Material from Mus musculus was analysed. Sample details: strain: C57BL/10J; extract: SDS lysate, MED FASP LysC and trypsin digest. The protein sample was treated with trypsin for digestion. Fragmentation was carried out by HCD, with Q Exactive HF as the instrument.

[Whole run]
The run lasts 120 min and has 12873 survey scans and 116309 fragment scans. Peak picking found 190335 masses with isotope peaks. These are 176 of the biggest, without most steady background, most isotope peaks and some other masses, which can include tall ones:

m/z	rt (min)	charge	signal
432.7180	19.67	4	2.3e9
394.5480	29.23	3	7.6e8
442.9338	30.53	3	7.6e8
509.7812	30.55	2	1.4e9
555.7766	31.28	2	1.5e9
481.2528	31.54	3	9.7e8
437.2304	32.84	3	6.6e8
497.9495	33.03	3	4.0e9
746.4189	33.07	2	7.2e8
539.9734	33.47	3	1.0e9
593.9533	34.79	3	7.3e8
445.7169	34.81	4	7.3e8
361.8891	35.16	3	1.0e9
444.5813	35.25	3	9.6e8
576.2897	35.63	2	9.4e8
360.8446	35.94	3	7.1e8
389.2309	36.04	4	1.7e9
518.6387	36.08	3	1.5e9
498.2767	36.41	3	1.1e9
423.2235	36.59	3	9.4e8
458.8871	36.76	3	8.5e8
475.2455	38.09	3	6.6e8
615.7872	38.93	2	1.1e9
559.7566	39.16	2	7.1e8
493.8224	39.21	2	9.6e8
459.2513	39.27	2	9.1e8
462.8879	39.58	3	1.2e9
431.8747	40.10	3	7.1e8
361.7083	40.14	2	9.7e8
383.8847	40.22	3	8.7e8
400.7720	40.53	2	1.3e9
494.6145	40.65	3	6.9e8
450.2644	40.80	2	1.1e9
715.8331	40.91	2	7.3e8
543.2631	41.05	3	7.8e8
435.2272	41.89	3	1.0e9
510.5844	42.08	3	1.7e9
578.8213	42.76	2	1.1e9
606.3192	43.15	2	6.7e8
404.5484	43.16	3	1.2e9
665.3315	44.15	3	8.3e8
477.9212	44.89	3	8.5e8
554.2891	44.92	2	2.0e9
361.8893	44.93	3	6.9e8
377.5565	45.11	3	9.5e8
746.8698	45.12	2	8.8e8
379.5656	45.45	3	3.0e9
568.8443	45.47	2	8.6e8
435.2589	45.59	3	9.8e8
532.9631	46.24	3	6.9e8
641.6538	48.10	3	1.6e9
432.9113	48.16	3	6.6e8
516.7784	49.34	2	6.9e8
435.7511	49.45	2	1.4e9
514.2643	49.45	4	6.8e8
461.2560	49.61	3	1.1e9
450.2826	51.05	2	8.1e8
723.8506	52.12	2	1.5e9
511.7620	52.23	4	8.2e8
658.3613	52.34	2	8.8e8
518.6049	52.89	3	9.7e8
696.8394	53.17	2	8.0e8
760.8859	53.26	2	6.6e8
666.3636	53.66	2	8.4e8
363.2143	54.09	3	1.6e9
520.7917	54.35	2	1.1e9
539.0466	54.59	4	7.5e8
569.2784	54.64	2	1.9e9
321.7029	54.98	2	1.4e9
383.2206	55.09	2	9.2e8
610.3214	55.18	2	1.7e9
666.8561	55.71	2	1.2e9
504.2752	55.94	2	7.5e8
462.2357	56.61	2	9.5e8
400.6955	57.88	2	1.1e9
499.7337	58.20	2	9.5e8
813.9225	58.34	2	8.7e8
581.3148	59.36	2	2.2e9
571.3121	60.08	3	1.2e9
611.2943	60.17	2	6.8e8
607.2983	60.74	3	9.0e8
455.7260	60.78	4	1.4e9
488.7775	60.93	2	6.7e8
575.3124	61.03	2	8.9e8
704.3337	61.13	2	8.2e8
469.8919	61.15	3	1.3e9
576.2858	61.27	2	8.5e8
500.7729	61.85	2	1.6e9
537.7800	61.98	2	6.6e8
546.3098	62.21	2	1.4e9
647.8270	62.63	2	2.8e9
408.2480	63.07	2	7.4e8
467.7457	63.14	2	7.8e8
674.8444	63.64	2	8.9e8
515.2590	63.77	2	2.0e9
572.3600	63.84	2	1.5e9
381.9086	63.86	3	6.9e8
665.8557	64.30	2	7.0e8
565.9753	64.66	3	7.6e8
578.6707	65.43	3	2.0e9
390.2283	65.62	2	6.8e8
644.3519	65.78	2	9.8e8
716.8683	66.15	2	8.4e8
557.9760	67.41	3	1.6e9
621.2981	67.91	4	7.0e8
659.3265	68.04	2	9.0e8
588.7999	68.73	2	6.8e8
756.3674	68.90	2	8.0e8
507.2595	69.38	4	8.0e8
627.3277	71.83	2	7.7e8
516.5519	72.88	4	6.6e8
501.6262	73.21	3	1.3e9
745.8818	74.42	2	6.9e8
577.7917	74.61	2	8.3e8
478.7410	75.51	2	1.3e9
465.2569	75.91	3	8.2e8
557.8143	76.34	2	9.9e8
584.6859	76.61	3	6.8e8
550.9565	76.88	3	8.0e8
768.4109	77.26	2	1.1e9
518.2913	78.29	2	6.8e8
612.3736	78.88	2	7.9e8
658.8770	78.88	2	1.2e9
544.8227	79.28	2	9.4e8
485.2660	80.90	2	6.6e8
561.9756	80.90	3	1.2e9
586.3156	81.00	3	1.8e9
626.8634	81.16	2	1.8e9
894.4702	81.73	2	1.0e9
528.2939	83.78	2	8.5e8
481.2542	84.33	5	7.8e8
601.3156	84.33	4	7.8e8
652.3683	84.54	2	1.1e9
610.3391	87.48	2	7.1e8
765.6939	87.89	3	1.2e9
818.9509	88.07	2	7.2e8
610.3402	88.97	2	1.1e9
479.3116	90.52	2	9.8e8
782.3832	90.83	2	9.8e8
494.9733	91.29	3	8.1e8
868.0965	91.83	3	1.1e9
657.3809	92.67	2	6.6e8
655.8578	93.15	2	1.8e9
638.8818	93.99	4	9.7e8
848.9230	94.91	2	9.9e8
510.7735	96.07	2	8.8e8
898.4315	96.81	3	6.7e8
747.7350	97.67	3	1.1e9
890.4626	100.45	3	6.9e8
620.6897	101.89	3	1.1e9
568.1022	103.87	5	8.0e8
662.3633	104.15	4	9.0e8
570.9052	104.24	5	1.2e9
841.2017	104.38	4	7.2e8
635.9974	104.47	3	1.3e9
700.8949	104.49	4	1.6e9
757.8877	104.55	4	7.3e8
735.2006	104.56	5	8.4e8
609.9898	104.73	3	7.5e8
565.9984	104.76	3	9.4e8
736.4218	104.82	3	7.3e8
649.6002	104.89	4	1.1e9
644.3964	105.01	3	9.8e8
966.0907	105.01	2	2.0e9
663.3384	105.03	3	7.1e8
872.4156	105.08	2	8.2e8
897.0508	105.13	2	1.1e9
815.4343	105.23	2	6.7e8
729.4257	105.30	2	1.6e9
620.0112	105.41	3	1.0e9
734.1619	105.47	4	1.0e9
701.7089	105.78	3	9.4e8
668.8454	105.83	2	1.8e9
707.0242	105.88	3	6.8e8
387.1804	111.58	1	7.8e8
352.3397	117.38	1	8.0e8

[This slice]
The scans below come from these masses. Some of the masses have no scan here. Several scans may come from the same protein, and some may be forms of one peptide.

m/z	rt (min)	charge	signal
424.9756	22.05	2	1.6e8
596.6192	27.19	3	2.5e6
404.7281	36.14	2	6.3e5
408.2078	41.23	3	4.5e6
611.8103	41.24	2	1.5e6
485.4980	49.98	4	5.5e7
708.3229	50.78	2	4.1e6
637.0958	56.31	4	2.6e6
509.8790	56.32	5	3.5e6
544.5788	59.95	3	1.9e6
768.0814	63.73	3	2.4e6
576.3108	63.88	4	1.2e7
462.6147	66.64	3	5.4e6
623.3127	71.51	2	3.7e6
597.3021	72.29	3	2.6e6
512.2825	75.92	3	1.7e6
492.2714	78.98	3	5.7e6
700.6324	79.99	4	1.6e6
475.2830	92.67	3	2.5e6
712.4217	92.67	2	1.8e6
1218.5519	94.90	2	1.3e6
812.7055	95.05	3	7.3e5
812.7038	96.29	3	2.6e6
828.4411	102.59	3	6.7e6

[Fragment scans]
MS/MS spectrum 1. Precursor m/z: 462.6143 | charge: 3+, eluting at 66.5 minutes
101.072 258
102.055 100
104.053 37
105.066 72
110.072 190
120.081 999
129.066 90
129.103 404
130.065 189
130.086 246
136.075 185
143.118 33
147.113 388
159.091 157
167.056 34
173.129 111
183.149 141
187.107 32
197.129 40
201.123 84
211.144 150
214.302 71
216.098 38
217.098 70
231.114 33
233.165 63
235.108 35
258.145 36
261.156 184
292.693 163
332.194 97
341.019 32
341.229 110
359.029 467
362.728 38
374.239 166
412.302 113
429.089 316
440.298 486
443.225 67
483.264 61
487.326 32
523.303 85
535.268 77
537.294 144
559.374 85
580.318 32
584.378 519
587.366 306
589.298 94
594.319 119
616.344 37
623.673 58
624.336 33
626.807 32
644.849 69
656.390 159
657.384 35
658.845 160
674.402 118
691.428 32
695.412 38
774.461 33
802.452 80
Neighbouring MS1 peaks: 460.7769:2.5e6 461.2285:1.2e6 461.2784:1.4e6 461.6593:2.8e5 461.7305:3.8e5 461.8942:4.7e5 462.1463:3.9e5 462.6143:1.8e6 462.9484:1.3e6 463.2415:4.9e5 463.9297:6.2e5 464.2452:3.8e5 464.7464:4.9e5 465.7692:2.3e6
Top hit: RLAVFSQPIINK
Chance of being right: 0.99
Peak identities: imm(F) (120.081) | y5 (584.378) | b4 (440.298) | y1-H2O (129.103) | y1 (147.113) | b5 (587.366) | imm(Q) (101.072) | y1-NH3 (130.086) | y2 (261.156) | y3 (374.239) | y5++ (292.693) | b6-H2O (656.390) | internal PI (211.144) | internal PI-CO (183.149) | b6 (674.402) | a4 (412.302) | b3 (341.229) | a5 (559.374) | y9++ (523.303) | b7 (802.452) | internal FS-H2O (217.098) | y6-NH3 (695.412) | internal SQ (216.098) | internal FS (235.108) | a7 (774.461) | y4 (487.326)

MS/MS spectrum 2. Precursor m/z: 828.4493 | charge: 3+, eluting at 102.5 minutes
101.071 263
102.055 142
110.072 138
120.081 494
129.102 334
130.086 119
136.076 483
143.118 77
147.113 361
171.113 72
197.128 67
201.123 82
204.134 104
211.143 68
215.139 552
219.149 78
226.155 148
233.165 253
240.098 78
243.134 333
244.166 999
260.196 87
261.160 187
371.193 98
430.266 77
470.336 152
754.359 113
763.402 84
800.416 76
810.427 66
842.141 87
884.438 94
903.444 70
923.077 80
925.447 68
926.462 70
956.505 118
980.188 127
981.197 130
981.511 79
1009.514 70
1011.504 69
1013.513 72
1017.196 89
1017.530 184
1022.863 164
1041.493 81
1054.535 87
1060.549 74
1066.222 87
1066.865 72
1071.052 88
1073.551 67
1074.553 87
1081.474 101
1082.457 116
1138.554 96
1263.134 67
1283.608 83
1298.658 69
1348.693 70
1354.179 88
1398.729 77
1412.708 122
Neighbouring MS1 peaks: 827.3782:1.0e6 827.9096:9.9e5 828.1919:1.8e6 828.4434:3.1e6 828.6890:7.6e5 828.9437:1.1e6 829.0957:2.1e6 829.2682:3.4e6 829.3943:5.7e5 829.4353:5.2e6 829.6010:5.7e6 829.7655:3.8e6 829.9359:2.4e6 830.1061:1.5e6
Top hit: EGSLHARDPVGGTTEFLFVPLIK
Chance of being right: 0.60
Peak identities: imm(F) (120.081) | y1 (147.113) | y1-H2O (129.102) | y4 (470.336) | a1 (102.055) | imm(H) (110.072) | y1-NH3 (130.086) | b15++ (754.359) | b17++ (884.438) | y2 (260.196)

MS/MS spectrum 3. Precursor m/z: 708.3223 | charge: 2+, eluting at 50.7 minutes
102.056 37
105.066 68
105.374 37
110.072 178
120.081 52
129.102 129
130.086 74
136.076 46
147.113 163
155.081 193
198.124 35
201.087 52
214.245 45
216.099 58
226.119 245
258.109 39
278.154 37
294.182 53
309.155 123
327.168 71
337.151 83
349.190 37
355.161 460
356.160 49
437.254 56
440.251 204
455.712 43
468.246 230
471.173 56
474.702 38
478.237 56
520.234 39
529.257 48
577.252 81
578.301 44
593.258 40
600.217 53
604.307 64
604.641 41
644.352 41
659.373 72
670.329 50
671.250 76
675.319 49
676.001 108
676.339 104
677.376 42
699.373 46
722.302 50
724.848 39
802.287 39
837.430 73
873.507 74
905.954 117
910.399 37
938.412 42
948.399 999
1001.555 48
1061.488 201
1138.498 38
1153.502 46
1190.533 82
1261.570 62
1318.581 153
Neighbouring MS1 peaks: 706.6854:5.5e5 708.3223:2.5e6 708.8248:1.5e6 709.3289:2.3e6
Top hit: PGAELPEEDEAMK
Chance of being right: 0.99
Peak identities: y8 (948.399) | b4 (355.161) | b3 (226.119) | b5 (468.246) | a5 (440.251) | y9 (1061.488) | b2 (155.081) | y1 (147.113) | y12 (1318.581) | y1-H2O (129.102) | b4-H2O (337.151) | y10 (1190.533) | internal PEEDEA (671.250) | y1-NH3 (130.086) | a4 (327.168) | y11 (1261.570) | y4 (478.237) | internal PEED (471.173) | internal PEEDE (600.217) | internal AE (201.087) | y6 (722.302) | b9 (938.412) | y5 (593.258) | internal GAE (258.109) | y8++ (474.702) | b11 (1138.498) | y3 (349.190) | imm(E) (102.056) | y2 (278.154) | a3 (198.124)

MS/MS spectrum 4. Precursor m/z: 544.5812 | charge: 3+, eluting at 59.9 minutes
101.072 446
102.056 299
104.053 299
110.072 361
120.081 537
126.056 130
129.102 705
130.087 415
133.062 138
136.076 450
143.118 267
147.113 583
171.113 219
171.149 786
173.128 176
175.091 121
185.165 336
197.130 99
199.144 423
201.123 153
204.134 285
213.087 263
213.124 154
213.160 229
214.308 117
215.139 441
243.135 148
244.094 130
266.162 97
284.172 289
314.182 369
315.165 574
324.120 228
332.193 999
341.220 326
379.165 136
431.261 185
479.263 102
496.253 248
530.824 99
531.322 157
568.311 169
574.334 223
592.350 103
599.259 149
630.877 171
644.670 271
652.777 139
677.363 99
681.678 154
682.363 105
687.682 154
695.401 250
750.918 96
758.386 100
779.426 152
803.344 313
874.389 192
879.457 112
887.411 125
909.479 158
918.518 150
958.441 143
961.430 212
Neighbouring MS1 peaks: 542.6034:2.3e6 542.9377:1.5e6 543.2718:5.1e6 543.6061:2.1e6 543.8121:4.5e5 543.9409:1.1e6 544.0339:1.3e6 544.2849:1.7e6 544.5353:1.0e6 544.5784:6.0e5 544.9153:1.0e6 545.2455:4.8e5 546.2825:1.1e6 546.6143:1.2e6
Top hit: VVEPDMSAGFCPDHK
Chance of being right: 0.99
Peak identities: a2 (171.149) | y1-H2O (129.102) | y1 (147.113) | imm(F) (120.081) | b2 (199.144) | y1-NH3 (130.087) | imm(H) (110.072) | y7 (803.344) | imm(M) (104.053) | imm(E) (102.056) | y2 (284.172) | y4 (496.253) | y9 (961.430) | y8 (874.389) | y5 (599.259) | y12++ (652.777) | y2-H2O (266.162)

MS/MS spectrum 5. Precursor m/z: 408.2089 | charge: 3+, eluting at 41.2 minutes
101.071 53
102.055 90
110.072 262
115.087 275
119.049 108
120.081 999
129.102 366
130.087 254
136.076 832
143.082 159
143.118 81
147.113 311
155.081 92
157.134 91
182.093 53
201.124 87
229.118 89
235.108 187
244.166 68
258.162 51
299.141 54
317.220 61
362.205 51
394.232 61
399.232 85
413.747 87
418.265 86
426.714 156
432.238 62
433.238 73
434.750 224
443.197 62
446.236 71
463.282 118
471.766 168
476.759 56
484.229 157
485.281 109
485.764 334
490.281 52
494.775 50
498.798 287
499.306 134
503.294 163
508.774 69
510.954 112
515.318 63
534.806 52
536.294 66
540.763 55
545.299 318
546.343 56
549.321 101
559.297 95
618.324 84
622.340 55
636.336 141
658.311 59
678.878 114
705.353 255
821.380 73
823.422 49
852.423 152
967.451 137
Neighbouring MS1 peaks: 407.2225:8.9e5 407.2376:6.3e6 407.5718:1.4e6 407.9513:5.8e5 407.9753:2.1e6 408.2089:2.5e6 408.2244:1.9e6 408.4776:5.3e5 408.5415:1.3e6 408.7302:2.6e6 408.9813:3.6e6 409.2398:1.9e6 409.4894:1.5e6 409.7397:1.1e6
Top hit: AALDFSDAREK
Chance of being right: 0.99
Peak identities: imm(F) (120.081) | y1-H2O (129.102) | y1 (147.113) | a2 (115.087) | y6 (705.353) | y1-NH3 (130.087) | y4 (503.294) | b2 (143.082) | y8++ (484.229) | y7++ (426.714) | y7 (852.423) | y8 (967.451) | y4-H2O (485.281) | imm(E) (102.055) | y5 (618.324)

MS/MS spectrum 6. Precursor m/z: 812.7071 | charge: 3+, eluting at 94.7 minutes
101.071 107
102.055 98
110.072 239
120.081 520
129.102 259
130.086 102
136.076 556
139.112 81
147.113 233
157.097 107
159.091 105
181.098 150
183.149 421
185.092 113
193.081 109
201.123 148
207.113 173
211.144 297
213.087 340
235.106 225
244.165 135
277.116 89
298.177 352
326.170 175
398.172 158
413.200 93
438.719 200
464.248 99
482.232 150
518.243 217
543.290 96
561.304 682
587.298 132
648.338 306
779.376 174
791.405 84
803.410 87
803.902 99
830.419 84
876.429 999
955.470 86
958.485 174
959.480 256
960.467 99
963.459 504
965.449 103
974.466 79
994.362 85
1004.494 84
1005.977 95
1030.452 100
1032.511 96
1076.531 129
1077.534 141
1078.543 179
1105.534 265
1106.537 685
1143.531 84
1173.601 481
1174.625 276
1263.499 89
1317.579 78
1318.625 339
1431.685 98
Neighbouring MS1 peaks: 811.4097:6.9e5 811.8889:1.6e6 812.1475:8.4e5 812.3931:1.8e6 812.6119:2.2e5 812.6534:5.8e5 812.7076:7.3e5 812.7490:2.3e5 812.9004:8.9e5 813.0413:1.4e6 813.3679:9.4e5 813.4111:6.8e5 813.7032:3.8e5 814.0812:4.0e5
Top hit: YAYFN[Deamidated]GCSSPTAPLSPMSPPGYK
Chance of being right: 0.90
Peak identities: y8 (876.429) | y5 (561.304) | imm(Y) (136.076) | imm(F) (120.081) | y9 (963.459) | y11 (1173.601) | internal PL-CO (183.149) | internal PLS (298.177) | y6 (648.338) | internal PL (211.144) | y1-H2O (129.102) | y1 (147.113) | b2 (235.106) | y8++ (438.719) | y10 2nd isotope (1078.543) | y7 (779.376) | a2 (207.113) | b3 (398.172) | y9++ (482.232) | internal LS (201.123) | y10 isotope (1077.534) | y11++ (587.298) | y10 (1076.531) | internal SP (185.092) | internal SP-CO (157.097) | y1-NH3 (130.086) | y4 (464.248) | b12 (1263.499) | b9 (994.362)

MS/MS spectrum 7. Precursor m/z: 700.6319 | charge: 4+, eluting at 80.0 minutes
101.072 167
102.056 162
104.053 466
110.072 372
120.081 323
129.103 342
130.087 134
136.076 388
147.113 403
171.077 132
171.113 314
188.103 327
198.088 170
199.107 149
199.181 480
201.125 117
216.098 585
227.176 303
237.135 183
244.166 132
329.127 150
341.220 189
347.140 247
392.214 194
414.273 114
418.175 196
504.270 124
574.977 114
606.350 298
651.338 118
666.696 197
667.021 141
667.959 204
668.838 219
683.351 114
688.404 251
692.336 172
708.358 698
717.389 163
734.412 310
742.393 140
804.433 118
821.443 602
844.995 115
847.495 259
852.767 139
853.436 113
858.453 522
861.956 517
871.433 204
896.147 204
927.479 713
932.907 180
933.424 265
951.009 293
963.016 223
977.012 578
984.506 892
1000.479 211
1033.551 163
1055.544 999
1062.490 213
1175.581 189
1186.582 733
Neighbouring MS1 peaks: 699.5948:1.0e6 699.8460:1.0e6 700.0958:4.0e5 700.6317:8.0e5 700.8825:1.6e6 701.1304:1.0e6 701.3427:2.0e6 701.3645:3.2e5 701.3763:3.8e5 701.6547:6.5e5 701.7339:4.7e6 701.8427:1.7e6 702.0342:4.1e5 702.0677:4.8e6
Top hit: LLYQQARLHDRGAAEMVLQTISASK
Chance of being right: 0.90
Peak identities: b16++ (927.479) | b17++ (977.012) | y23+++ (858.453) | b15++ (861.956) | a2 (199.181) | imm(M) (104.053) | y1 (147.113) | imm(Y) (136.076) | imm(H) (110.072) | y1-H2O (129.103) | y7 (734.412) | b2 (227.176) | y6 (606.350) | y8 (847.495) | y24+++ (896.147) | y4 (392.214) | internal VLQ (341.220) | imm(Q) (101.072) | b18++ (1033.551) | b6 (717.389) | imm(E) (102.056) | y1-NH3 (130.087) | b15+++ (574.977) | b15-NH3++ (853.436)
Further peaks fit a co-eluting peptide: NTMAYIGFVEEK (2+), giving b2 (216.098) | b3 (347.140) | b4 (418.175) | y4 (504.270) | y5 (651.338) | y6 (708.358) | y7 (821.443) | y8 (984.506) | y9 (1055.544) | y10 (1186.582)

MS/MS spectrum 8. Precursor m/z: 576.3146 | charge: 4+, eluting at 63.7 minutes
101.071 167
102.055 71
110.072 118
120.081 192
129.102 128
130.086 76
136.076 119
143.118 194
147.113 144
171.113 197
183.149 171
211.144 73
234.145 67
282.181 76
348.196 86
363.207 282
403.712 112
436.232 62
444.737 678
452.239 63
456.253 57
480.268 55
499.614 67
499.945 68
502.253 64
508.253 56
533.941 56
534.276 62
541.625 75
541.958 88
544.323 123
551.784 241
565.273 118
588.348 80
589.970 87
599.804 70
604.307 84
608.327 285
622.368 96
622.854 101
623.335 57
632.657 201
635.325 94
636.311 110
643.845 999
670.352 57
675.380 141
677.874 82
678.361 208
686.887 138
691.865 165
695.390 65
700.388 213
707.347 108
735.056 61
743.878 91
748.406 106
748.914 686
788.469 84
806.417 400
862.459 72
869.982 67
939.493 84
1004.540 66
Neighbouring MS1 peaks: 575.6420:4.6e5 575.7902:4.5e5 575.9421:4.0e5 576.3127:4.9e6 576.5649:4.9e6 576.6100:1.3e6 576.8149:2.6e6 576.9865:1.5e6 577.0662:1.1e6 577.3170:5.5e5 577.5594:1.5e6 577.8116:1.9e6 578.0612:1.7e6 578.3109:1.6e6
Top hit: VAAGHELQPLAIVDQRPSSRAS
Chance of being right: 0.99
Peak identities: y12++ (643.845) | y14++ (748.914) | y8++ (444.737) | b8 (806.417) | y11++ (608.327) | y10++ (551.784) | y13++ (700.388) | b7 (678.361) | b2 (171.113) | a2 (143.118) | internal PL-CO (183.149) | imm(Q) (101.071) | b6 (565.273) | imm(H) (110.072) | b8++ (403.712) | y6 (604.307) | internal PLA (282.181) | internal PL (211.144) | imm(E) (102.055) | y14+++ isotope (499.945) | y14+++ (499.614) | y9++ (502.253) | b9++ (452.239) | b5 (436.232) | y21+++ (735.056) | internal HELQ (508.253)

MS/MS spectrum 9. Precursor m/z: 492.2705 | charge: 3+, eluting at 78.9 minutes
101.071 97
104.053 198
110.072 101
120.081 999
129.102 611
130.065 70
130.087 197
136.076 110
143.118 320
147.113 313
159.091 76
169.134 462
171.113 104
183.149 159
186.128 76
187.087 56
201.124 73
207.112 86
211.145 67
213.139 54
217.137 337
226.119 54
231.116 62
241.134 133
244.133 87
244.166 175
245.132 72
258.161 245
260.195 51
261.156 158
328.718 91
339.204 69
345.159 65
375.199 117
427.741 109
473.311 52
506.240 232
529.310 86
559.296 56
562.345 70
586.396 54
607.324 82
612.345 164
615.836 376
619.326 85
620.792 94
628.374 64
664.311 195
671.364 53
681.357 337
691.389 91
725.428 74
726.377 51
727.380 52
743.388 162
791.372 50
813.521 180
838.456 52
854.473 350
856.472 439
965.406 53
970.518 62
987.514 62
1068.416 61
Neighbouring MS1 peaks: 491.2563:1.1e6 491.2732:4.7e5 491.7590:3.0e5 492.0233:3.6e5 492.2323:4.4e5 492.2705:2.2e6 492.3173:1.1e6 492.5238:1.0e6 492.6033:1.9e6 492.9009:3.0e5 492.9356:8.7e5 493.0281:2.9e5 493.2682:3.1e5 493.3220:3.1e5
Top hit: LMIRGLGDIMNNK
Chance of being right: 0.99
Peak identities: y1-H2O (129.102) | b8 (856.472) | y11++ (615.836) | a2 (217.137) | y12++ (681.357) | y1 (147.113) | y4 (506.240) | imm(M) (104.053) | y1-NH3 (130.087) | y2 (261.156) | y3 (375.199) | y2-NH3 (244.133) | y5 (619.326) | y11-NH3++ (607.324) | b2 (245.132) | y10++ (559.296) | b8-H2O (838.456) | y7 (791.372)

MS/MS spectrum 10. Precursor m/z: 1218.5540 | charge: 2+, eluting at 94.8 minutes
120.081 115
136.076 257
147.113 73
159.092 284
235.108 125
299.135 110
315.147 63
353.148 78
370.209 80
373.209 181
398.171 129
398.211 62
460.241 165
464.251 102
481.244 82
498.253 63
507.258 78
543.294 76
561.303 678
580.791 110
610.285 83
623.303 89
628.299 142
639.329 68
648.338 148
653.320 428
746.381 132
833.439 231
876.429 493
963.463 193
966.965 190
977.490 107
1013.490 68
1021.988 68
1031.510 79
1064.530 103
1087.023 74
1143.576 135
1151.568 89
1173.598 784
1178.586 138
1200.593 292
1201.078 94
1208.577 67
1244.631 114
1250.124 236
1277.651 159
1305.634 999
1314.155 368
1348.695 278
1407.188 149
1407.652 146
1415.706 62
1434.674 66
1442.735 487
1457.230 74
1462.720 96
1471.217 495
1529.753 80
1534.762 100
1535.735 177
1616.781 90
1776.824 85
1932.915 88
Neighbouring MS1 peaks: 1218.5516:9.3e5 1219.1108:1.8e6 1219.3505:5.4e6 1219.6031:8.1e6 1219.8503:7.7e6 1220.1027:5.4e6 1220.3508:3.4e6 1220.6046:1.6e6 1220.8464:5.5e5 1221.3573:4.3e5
Same neutral mass as scan 6, at another charge and at about the same time. Shared peaks include that scan's b3, y1, y4, y5, y6, y8, y9 and y11.
Top hit: YAYFN[Deamidated]GCSSPTAPLSPMSPPGYK
Chance of being right: 0.90
Alternatives: YAYFNGCSSPTAPLSPMSPPGYK with an M+1 precursor [0.05]
Peak identities (best match): y11 (1173.598) | y5 (561.303) | y8 (876.429) | y14 (1442.735) | imm(Y) (136.076) | y9 (963.463) | y6 (648.338) | b3 (398.171) | b2 (235.108) | imm(F) (120.081) | y12 (1244.631) | y4 (464.251) | y18 (1776.824) | y1 (147.113)

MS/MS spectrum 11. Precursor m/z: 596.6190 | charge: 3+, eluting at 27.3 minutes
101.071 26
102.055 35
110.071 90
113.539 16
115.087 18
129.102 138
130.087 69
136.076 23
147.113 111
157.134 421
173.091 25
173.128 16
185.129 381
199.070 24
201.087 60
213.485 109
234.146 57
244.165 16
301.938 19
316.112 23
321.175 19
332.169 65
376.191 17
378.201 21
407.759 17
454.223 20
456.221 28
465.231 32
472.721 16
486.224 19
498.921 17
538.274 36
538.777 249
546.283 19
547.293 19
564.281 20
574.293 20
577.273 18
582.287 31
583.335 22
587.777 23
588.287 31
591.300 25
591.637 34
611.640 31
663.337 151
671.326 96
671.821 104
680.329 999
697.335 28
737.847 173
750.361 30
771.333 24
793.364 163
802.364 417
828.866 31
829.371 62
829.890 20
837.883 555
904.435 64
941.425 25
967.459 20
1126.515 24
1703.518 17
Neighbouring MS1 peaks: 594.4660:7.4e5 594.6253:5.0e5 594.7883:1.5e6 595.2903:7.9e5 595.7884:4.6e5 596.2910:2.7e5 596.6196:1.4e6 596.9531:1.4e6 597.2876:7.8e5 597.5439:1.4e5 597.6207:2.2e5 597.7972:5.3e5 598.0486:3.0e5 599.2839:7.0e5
Top hit: IAEDPSRDGPSPTSGSSK
Chance of being right: 0.99
Peak identities: y14++ (680.329) | y17++ (837.883) | a2 (157.134) | y16++ (802.364) | b2 (185.129) | y15++ (737.847) | y16-H2O++ (793.364) | y7 (663.337) | y1-H2O (129.102) | y1 (147.113) | y14-NH3++ (671.821) | y14-H2O++ (671.326) | y1-NH3 (130.087) | y7++ (332.169) | y10 (904.435) | y17-NH3++ (829.371) | internal AE (201.087) | y2 (234.146) | imm(E) (102.055) | y5 (465.231) | y17-H2O++ (828.866) | y12++ (588.287) | y8 (750.361) | internal DPSR (456.221) | b9 (941.425) | internal AE-CO (173.091) | internal AED (316.112) | y4 (378.201) | y3 (321.175) | b7-H2O++ (376.191)

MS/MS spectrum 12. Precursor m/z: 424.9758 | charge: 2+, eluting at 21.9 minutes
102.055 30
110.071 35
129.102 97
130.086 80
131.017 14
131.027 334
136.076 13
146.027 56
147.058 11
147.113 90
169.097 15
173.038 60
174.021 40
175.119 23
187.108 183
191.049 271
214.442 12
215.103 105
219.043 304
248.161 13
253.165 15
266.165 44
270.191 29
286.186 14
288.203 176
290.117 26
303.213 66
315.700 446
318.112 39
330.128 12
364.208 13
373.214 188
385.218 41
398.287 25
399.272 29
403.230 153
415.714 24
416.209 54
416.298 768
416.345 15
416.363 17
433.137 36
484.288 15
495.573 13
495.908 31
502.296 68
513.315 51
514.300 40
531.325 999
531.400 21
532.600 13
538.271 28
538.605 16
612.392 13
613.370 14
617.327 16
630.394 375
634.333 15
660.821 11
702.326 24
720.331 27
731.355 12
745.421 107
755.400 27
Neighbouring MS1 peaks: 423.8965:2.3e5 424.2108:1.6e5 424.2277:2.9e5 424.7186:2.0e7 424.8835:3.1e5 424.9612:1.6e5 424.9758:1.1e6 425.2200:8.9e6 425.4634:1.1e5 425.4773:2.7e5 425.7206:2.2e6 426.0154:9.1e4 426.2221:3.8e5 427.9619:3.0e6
Top hit: unknown
Seems to contain ions of: CDVDIRK (2+), giving y1 (147.113) | b2 (219.043) | y2 (303.213) | b3 (318.112) | y3 (416.298) | b4 (433.137) | y4 (531.325) | y5 (630.394) | b6 (702.326) | y6 (745.421)

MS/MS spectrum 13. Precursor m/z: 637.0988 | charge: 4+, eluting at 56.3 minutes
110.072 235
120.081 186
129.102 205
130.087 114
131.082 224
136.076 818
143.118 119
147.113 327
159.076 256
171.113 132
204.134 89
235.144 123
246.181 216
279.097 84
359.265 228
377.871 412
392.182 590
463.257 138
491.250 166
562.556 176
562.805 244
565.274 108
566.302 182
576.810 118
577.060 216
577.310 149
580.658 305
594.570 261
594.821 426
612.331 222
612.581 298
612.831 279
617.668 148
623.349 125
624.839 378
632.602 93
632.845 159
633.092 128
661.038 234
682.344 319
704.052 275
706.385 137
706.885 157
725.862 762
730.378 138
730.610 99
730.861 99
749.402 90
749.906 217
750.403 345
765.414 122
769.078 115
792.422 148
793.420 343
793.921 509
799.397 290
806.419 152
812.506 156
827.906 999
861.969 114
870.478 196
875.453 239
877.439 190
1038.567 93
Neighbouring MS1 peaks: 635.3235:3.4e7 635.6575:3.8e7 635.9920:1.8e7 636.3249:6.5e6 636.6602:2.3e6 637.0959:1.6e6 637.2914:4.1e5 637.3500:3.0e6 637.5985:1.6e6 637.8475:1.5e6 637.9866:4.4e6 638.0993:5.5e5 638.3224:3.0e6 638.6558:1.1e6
Compared with scan 8, this peptide measures about 243.14 Da heavier. Shared peaks include that scan's b2, b6 and b8. Moved by the same mass, divided by the ion's charge: scan 8's y8++ to 566.302 (y10++ here), y12++ to 765.414 (y14++ here), y14++ to 870.478 (y16++ here), y14+++ to 580.658 (y16+++ here).
Top hit: VAAGHELQPLAIVDQRPSSRASSR
Chance of being right: 0.90
Peak identities: y22++++ isotope (594.821) | y10+++ (377.871) | y16+++ (580.658) | y23++++ isotope (612.581) | y23++++ 2nd isotope (612.831) | y19+++ (704.052) | y22++++ (594.570) | imm(H) (110.072) | y18+++ (661.038) | y23++++ (612.331) | y21++++ isotope (577.060) | y16++ (870.478) | y10++ (566.302) | parent-NH3++++ (632.845) | b8 (806.419) | y21++++ 2nd isotope (577.310) | y22+++ (792.422) | b2 (171.113) | parent-NH3++++ isotope (633.092) | y17+++ (623.349) | y14++ (765.414) | a2 (143.118) | y21++++ (576.810) | y16-NH3++ (861.969) | b6 (565.274) | parent-H2O++++ (632.602)

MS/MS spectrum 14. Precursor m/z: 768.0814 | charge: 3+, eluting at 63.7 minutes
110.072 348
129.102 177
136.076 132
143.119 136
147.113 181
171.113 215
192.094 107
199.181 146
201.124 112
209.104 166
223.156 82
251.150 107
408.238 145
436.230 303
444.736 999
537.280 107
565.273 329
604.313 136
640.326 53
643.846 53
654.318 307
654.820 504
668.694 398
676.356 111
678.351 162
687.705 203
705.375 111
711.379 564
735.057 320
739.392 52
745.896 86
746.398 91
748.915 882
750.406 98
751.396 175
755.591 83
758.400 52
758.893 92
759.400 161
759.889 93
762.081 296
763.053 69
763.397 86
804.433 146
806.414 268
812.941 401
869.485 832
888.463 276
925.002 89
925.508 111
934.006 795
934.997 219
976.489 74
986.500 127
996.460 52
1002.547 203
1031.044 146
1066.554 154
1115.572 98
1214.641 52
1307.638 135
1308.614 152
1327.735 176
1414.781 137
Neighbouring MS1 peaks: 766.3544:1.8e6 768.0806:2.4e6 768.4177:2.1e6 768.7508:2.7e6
Same neutral mass as scan 8, in a different charge state and at about the same time. Shared peaks include scan 8's b6, b7, b8, y6, y8++, y12++, y14++ and y21+++.
Top hit: VAAGHELQPLAIVDQRPSSRAS
Chance of being right: 0.90
Peak identities: y8++ (444.736) | y14++ (748.915) | y16++ (869.485) | y17++ (934.006) | y20+++ (711.379) | y15++ (812.941) | imm(H) (110.072) | b6 (565.273) | y21+++ (735.057) | b5 (436.230) | parent-H2O+++ (762.081) | y8 (888.463) | b8 (806.414) | b2 (171.113) | y18++ (1002.547) | y19+++ (687.705) | b7 (678.351) | y20++ (1066.554) | y15-NH3++ (804.433) | y19++ (1031.044) | a5 (408.238) | b14 (1414.781) | a2 (143.119) | y6 (604.313) | y17-H2O++ isotope (925.508) | a6 (537.280) | y17-H2O++ (925.002) | b15-NH3++ (763.397) | y12++ (643.846)

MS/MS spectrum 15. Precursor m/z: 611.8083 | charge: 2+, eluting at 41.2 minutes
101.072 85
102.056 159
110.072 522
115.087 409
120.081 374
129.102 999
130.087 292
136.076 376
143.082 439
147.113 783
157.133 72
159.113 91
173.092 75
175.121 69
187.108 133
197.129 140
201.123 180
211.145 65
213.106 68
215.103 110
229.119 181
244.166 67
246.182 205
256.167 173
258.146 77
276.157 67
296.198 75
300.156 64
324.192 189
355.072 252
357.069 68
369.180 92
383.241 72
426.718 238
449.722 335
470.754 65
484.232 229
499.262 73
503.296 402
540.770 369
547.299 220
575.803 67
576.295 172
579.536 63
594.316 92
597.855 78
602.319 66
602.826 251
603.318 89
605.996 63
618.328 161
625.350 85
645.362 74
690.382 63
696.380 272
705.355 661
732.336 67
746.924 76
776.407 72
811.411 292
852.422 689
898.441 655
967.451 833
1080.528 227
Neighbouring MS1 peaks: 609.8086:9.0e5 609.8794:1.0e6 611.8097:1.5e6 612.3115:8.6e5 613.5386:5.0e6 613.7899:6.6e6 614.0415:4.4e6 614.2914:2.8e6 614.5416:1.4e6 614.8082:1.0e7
Same neutral mass as scan 5, at another charge and at about the same time. Recurring here: scan 5's y1, y4, y5, y6, y7, y7++, y8 and y8++.
Top hit: AALDFSDAREK
Chance of being right: 0.99
Peak identities: y1-H2O (129.102) | y8 (967.451) | y1 (147.113) | y7 (852.422) | y6 (705.355) | b2 (143.082) | a2 (115.087) | y4 (503.296) | imm(F) (120.081) | y9++ (540.770) | y1-NH3 (130.087) | y7++ (426.718) | y8++ (484.232) | y9 (1080.528) | internal LD (229.119) | internal LD-CO (201.123) | b3 (256.167) | y10++ (576.295) | y5 (618.328) | imm(E) (102.056) | y2-H2O (258.146) | y2 (276.157) | internal ALD (300.156)

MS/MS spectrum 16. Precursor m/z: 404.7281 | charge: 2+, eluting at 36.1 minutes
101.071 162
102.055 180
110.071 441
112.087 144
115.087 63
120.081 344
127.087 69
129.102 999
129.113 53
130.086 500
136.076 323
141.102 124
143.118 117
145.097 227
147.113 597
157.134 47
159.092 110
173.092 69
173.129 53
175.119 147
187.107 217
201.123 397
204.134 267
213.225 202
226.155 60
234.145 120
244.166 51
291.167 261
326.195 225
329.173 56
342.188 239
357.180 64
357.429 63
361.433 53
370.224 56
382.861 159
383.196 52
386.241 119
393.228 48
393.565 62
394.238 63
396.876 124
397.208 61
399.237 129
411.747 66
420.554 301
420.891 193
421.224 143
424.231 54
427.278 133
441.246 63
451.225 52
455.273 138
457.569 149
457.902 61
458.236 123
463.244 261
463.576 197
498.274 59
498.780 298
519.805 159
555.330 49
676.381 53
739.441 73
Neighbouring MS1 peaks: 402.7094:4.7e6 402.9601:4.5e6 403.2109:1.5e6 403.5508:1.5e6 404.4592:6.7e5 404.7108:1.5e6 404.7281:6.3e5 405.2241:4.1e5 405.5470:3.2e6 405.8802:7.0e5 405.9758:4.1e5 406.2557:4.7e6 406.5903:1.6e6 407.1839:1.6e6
Top hit: not identified

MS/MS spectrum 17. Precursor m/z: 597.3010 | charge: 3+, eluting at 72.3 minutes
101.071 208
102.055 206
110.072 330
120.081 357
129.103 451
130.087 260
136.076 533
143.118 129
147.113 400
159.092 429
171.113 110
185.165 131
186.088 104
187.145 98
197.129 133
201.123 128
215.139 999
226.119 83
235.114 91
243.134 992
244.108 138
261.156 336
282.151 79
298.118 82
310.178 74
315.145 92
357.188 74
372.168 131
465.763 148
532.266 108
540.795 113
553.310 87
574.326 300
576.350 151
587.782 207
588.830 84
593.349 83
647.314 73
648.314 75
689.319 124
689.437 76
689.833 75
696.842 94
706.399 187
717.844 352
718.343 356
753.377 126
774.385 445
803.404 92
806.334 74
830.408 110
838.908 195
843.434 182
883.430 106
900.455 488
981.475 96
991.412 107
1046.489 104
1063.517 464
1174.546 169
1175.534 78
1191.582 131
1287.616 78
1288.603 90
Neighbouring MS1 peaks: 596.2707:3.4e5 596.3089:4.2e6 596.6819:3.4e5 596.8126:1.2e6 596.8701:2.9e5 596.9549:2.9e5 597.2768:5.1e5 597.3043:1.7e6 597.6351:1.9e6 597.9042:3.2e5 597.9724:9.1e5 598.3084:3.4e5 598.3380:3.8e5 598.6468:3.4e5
Top hit: IELGWQYGPVRDDNK
Chance of being right: 0.99
Peak identities: a2 (215.139) | b2 (243.134) | imm(Y) (136.076) | y8 (900.455) | y9 (1063.517) | y1-H2O (129.103) | y13++ (774.385) | imm(W) (159.092) | y1 (147.113) | y12++ isotope (718.343) | y12++ (717.844) | y2 (261.156) | y1-NH3 (130.087) | imm(Q) (101.071) | y10-NH3++ (587.782) | imm(E) (102.055) | y14++ (838.908) | y7 (843.434) | y10-NH3 (1174.546) | internal GW (244.108) | internal PV (197.129) | y10 (1191.582) | internal GWQ (372.168) | internal LG-CO (143.118) | internal LG (171.113) | y9++ (532.266) | y8-NH3 (883.430) | y9-NH3 (1046.489) | internal WQ (315.145) | y5 (647.314)

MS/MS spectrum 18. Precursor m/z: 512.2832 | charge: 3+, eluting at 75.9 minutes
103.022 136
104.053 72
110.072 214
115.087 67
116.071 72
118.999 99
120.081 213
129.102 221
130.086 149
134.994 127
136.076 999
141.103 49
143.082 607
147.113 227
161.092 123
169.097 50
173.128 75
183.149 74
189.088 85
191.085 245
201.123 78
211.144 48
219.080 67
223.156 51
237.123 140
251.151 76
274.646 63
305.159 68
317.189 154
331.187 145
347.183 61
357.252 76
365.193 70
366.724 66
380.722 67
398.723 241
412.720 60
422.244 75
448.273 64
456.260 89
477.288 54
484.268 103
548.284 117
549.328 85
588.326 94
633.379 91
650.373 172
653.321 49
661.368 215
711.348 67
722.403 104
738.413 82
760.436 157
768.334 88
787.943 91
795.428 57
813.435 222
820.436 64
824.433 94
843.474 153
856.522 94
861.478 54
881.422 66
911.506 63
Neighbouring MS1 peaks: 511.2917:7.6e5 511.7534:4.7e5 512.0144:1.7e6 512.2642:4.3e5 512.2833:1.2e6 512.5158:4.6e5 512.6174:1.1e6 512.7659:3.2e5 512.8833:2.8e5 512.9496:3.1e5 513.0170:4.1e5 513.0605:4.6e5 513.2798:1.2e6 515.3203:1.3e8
Top hit: HINFPLYTTTSIK
Chance of being right: 0.99
Peak identities: imm(Y) (136.076) | y1 (147.113) | y7 (813.435) | y1-H2O (129.102) | imm(H) (110.072) | imm(F) (120.081) | y6 (650.373) | y1-NH3 (130.086) | b6 (722.403) | y5 (549.328) | b2 (251.151) | b3 (365.193) | b5++ (305.159) | y4 (448.273) | b3-H2O (347.183) | y7-H2O (795.428) | a2 (223.156)

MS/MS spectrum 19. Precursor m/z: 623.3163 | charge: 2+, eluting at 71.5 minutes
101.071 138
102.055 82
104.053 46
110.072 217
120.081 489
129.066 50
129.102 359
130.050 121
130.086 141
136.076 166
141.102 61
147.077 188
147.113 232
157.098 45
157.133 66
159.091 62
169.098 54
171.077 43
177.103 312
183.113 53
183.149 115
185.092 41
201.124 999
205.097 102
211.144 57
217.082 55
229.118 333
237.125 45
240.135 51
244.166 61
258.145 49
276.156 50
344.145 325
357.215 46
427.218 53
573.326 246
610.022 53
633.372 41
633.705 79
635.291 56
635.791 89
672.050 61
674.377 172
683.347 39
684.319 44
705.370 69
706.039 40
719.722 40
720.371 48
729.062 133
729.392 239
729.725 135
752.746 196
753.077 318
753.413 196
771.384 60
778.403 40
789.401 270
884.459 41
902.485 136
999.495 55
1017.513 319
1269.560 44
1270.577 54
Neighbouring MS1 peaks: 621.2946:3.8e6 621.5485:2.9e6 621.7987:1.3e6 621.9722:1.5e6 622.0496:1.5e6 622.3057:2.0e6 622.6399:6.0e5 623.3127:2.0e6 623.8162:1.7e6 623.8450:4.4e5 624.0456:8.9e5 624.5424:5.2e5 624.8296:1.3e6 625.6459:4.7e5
Top hit: DLDLDTPSIEK
Chance of being right: 0.99
Peak identities: a2 (201.124) | y1-H2O (129.102) | b2 (229.118) | b3 (344.145) | y9 (1017.513) | y7 (789.401) | y5 (573.326) | y1 (147.113) | y6 (674.377) | y1-NH3 (130.086) | y8 (902.485) | imm(E) (102.055) | y7-H2O (771.384) | y9-H2O (999.495) | internal LDTP (427.218) | y2 (276.156) | y2-H2O (258.145)

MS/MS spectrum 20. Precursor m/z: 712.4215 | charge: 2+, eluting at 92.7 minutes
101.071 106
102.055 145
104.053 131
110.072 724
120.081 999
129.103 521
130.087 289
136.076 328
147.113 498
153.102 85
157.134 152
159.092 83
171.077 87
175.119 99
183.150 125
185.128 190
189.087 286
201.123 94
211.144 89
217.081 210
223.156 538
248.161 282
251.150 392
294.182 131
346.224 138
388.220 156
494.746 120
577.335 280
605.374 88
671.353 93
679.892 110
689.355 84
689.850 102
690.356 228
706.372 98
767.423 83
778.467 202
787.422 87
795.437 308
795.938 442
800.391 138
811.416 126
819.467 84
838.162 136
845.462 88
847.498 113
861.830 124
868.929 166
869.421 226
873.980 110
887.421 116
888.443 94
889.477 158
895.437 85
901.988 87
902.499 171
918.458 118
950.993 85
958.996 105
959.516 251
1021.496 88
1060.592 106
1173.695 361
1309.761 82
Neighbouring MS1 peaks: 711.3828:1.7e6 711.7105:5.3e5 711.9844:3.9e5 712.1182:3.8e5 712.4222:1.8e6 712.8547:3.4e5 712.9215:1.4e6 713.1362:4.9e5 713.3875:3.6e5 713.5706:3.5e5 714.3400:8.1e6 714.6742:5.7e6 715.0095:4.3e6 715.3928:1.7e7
Top hit: HILQLIEPSVFK
Chance of being right: 0.99
Peak identities: imm(F) (120.081) | imm(H) (110.072) | a2 (223.156) | y1-H2O (129.103) | y1 (147.113) | b2 (251.150) | y10 (1173.695) | y1-NH3 (130.087) | y5 (577.335) | imm(E) (102.055) | b3-H2O (346.224) | y2 (294.182) | b7 (847.498) | imm(Q) (101.071) | y9 (1060.592) | y6 (706.372) | b5 (605.374) | y6-NH3 (689.355) | y7 (819.467)

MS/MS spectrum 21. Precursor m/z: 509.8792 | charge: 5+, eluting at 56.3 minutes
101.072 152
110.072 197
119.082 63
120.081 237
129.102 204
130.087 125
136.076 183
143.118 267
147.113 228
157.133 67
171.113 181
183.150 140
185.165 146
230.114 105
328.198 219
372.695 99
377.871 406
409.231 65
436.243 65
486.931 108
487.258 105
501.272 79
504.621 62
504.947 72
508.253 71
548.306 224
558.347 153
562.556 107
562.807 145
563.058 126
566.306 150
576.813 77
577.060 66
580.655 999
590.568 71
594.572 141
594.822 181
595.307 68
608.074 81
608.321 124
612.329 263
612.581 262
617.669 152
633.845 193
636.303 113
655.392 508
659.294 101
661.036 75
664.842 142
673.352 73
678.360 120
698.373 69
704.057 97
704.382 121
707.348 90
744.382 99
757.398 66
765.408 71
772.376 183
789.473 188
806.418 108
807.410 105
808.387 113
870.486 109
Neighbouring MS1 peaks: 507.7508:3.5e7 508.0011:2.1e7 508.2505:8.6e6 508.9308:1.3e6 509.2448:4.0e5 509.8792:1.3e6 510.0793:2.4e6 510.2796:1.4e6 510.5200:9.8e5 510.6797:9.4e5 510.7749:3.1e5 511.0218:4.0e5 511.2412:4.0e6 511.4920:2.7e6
The same neutral mass as scan 13, at another charge and at about the same time. The peaks in common include that scan's b8, y10++, y10+++, y14++, y16++, y16+++, y18+++ and y19+++.
Top hit: VAAGHELQPLAIVDQRPSSRASSR
Chance of being right: 0.90
Peak identities: y16+++ (580.655) | y10+++ (377.871) | a2 (143.118) | y15+++ (548.306) | imm(H) (110.072) | b2 (171.113) | imm(Q) (101.072) | y10++ (566.306) | y12-NH3++ (664.842) | b7 (678.360) | y16++ (870.486) | y13+++ (486.931) | b8 (806.418) | y19+++ (704.057) | y18+++ (661.036) | y12++ (673.352) | internal HELQ (508.253) | y14++ (765.408)

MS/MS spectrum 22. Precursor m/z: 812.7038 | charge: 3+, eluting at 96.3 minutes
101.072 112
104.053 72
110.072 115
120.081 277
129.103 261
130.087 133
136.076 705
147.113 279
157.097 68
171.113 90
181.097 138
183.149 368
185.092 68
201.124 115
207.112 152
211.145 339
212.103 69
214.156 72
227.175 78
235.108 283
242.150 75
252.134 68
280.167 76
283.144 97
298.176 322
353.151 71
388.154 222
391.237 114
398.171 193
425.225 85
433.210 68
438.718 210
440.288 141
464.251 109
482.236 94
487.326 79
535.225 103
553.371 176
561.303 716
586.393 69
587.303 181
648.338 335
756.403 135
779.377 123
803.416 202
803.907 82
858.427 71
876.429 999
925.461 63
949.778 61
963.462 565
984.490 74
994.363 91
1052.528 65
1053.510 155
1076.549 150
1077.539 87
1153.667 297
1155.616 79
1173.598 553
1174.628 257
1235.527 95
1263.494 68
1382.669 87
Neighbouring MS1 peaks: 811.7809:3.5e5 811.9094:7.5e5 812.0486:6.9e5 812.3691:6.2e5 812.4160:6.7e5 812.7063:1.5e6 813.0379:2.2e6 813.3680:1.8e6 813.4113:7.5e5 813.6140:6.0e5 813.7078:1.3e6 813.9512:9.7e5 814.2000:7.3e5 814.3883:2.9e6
Same neutral mass as scan 10, in a different charge state. Shared peaks include scan 10's b3, y1, y4, y5, y6, y8, y9 and y11.
Top hit: YAYFN[Deamidated]GCSSPTAPLSPMSPPGYK
Chance of being right: 0.90
Peak identities: y8 (876.429) | y5 (561.303) | imm(Y) (136.076) | y9 (963.462) | y11 (1173.598) | internal PL-CO (183.149) | internal PL (211.145) | y6 (648.338) | internal PLS (298.176) | b2 (235.108) | y1 (147.113) | imm(F) (120.081) | y1-H2O (129.103) | y8++ (438.718) | b3 (398.171) | y11++ (587.303) | a2 (207.112) | y10 (1076.549) | y1-NH3 (130.087) | y7 (779.377) | internal LS (201.124) | y4 (464.251) | y9++ (482.236) | b9 (994.363) | internal PLS-H2O (280.167) | imm(M) (104.053) | internal SP (185.092) | internal SP-CO (157.097) | internal PPG (252.134) | b12 (1263.494)

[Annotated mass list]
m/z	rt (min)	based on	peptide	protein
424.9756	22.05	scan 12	unlabelled	-
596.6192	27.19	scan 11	IAEDPSRDGPSPTSGSSK	Ryr2
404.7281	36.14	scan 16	unlabelled	-
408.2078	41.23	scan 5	AALDFSDAREK	Ryr2
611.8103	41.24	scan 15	AALDFSDAREK	Ryr2
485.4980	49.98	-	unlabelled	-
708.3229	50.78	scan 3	PGAELPEEDEAMK	Ryr2
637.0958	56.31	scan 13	VAAGHELQPLAIVDQRPSSRASSR	Gja1
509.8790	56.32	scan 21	VAAGHELQPLAIVDQRPSSRASSR	Gja1
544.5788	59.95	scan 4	VVEPDMSAGFCPDHK	Ryr2
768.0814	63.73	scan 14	VAAGHELQPLAIVDQRPSSRAS	Gja1
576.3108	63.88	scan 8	VAAGHELQPLAIVDQRPSSRAS	Gja1
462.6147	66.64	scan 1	RLAVFSQPIINK	Ryr2
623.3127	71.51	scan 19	DLDLDTPSIEK	Ryr2
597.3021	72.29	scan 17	IELGWQYGPVRDDNK	Ryr2
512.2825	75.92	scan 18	HINFPLYTTTSIK	Mtnd5
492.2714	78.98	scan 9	LMIRGLGDIMNNK	Ryr2
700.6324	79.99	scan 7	LLYQQARLHDRGAAEMVLQTISASK	Ryr2
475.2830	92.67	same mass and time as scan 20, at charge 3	HILQLIEPSVFK	Ryr2
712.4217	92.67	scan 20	HILQLIEPSVFK	Ryr2
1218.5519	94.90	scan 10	YAYFN[Deamidated]GCSSPTAPLSPMSPPGYK	Gja1
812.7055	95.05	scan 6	YAYFN[Deamidated]GCSSPTAPLSPMSPPGYK	Gja1
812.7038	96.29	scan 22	YAYFN[Deamidated]GCSSPTAPLSPMSPPGYK	Gja1
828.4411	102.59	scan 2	EGSLHARDPVGGTTEFLFVPLIK (uncertain)	Ryr2, if the peptide is right

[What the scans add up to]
- Scans 1, 3, 4, 5, 7, 9, 11, 15, 17, 19 and 20: 10 peptides of Ryanodine receptor 2 (Ryr2, E9Q401). These scans cover residues 898-912, 1842-1853, 2140-2152, 2352-2369, 2450-2464, 2908-2918, 3297-3308, 3646-3658, 3723-3747 and 4674-4684 of its 4966 residues. Scan 2 may belong here too.
- Scans 6, 8, 10, 13, 14, 21 and 22: 3 peptides of Gap junction alpha-1 protein (Gja1, P23242). These scans cover residues 265-287 and 347-370 of its 382 residues.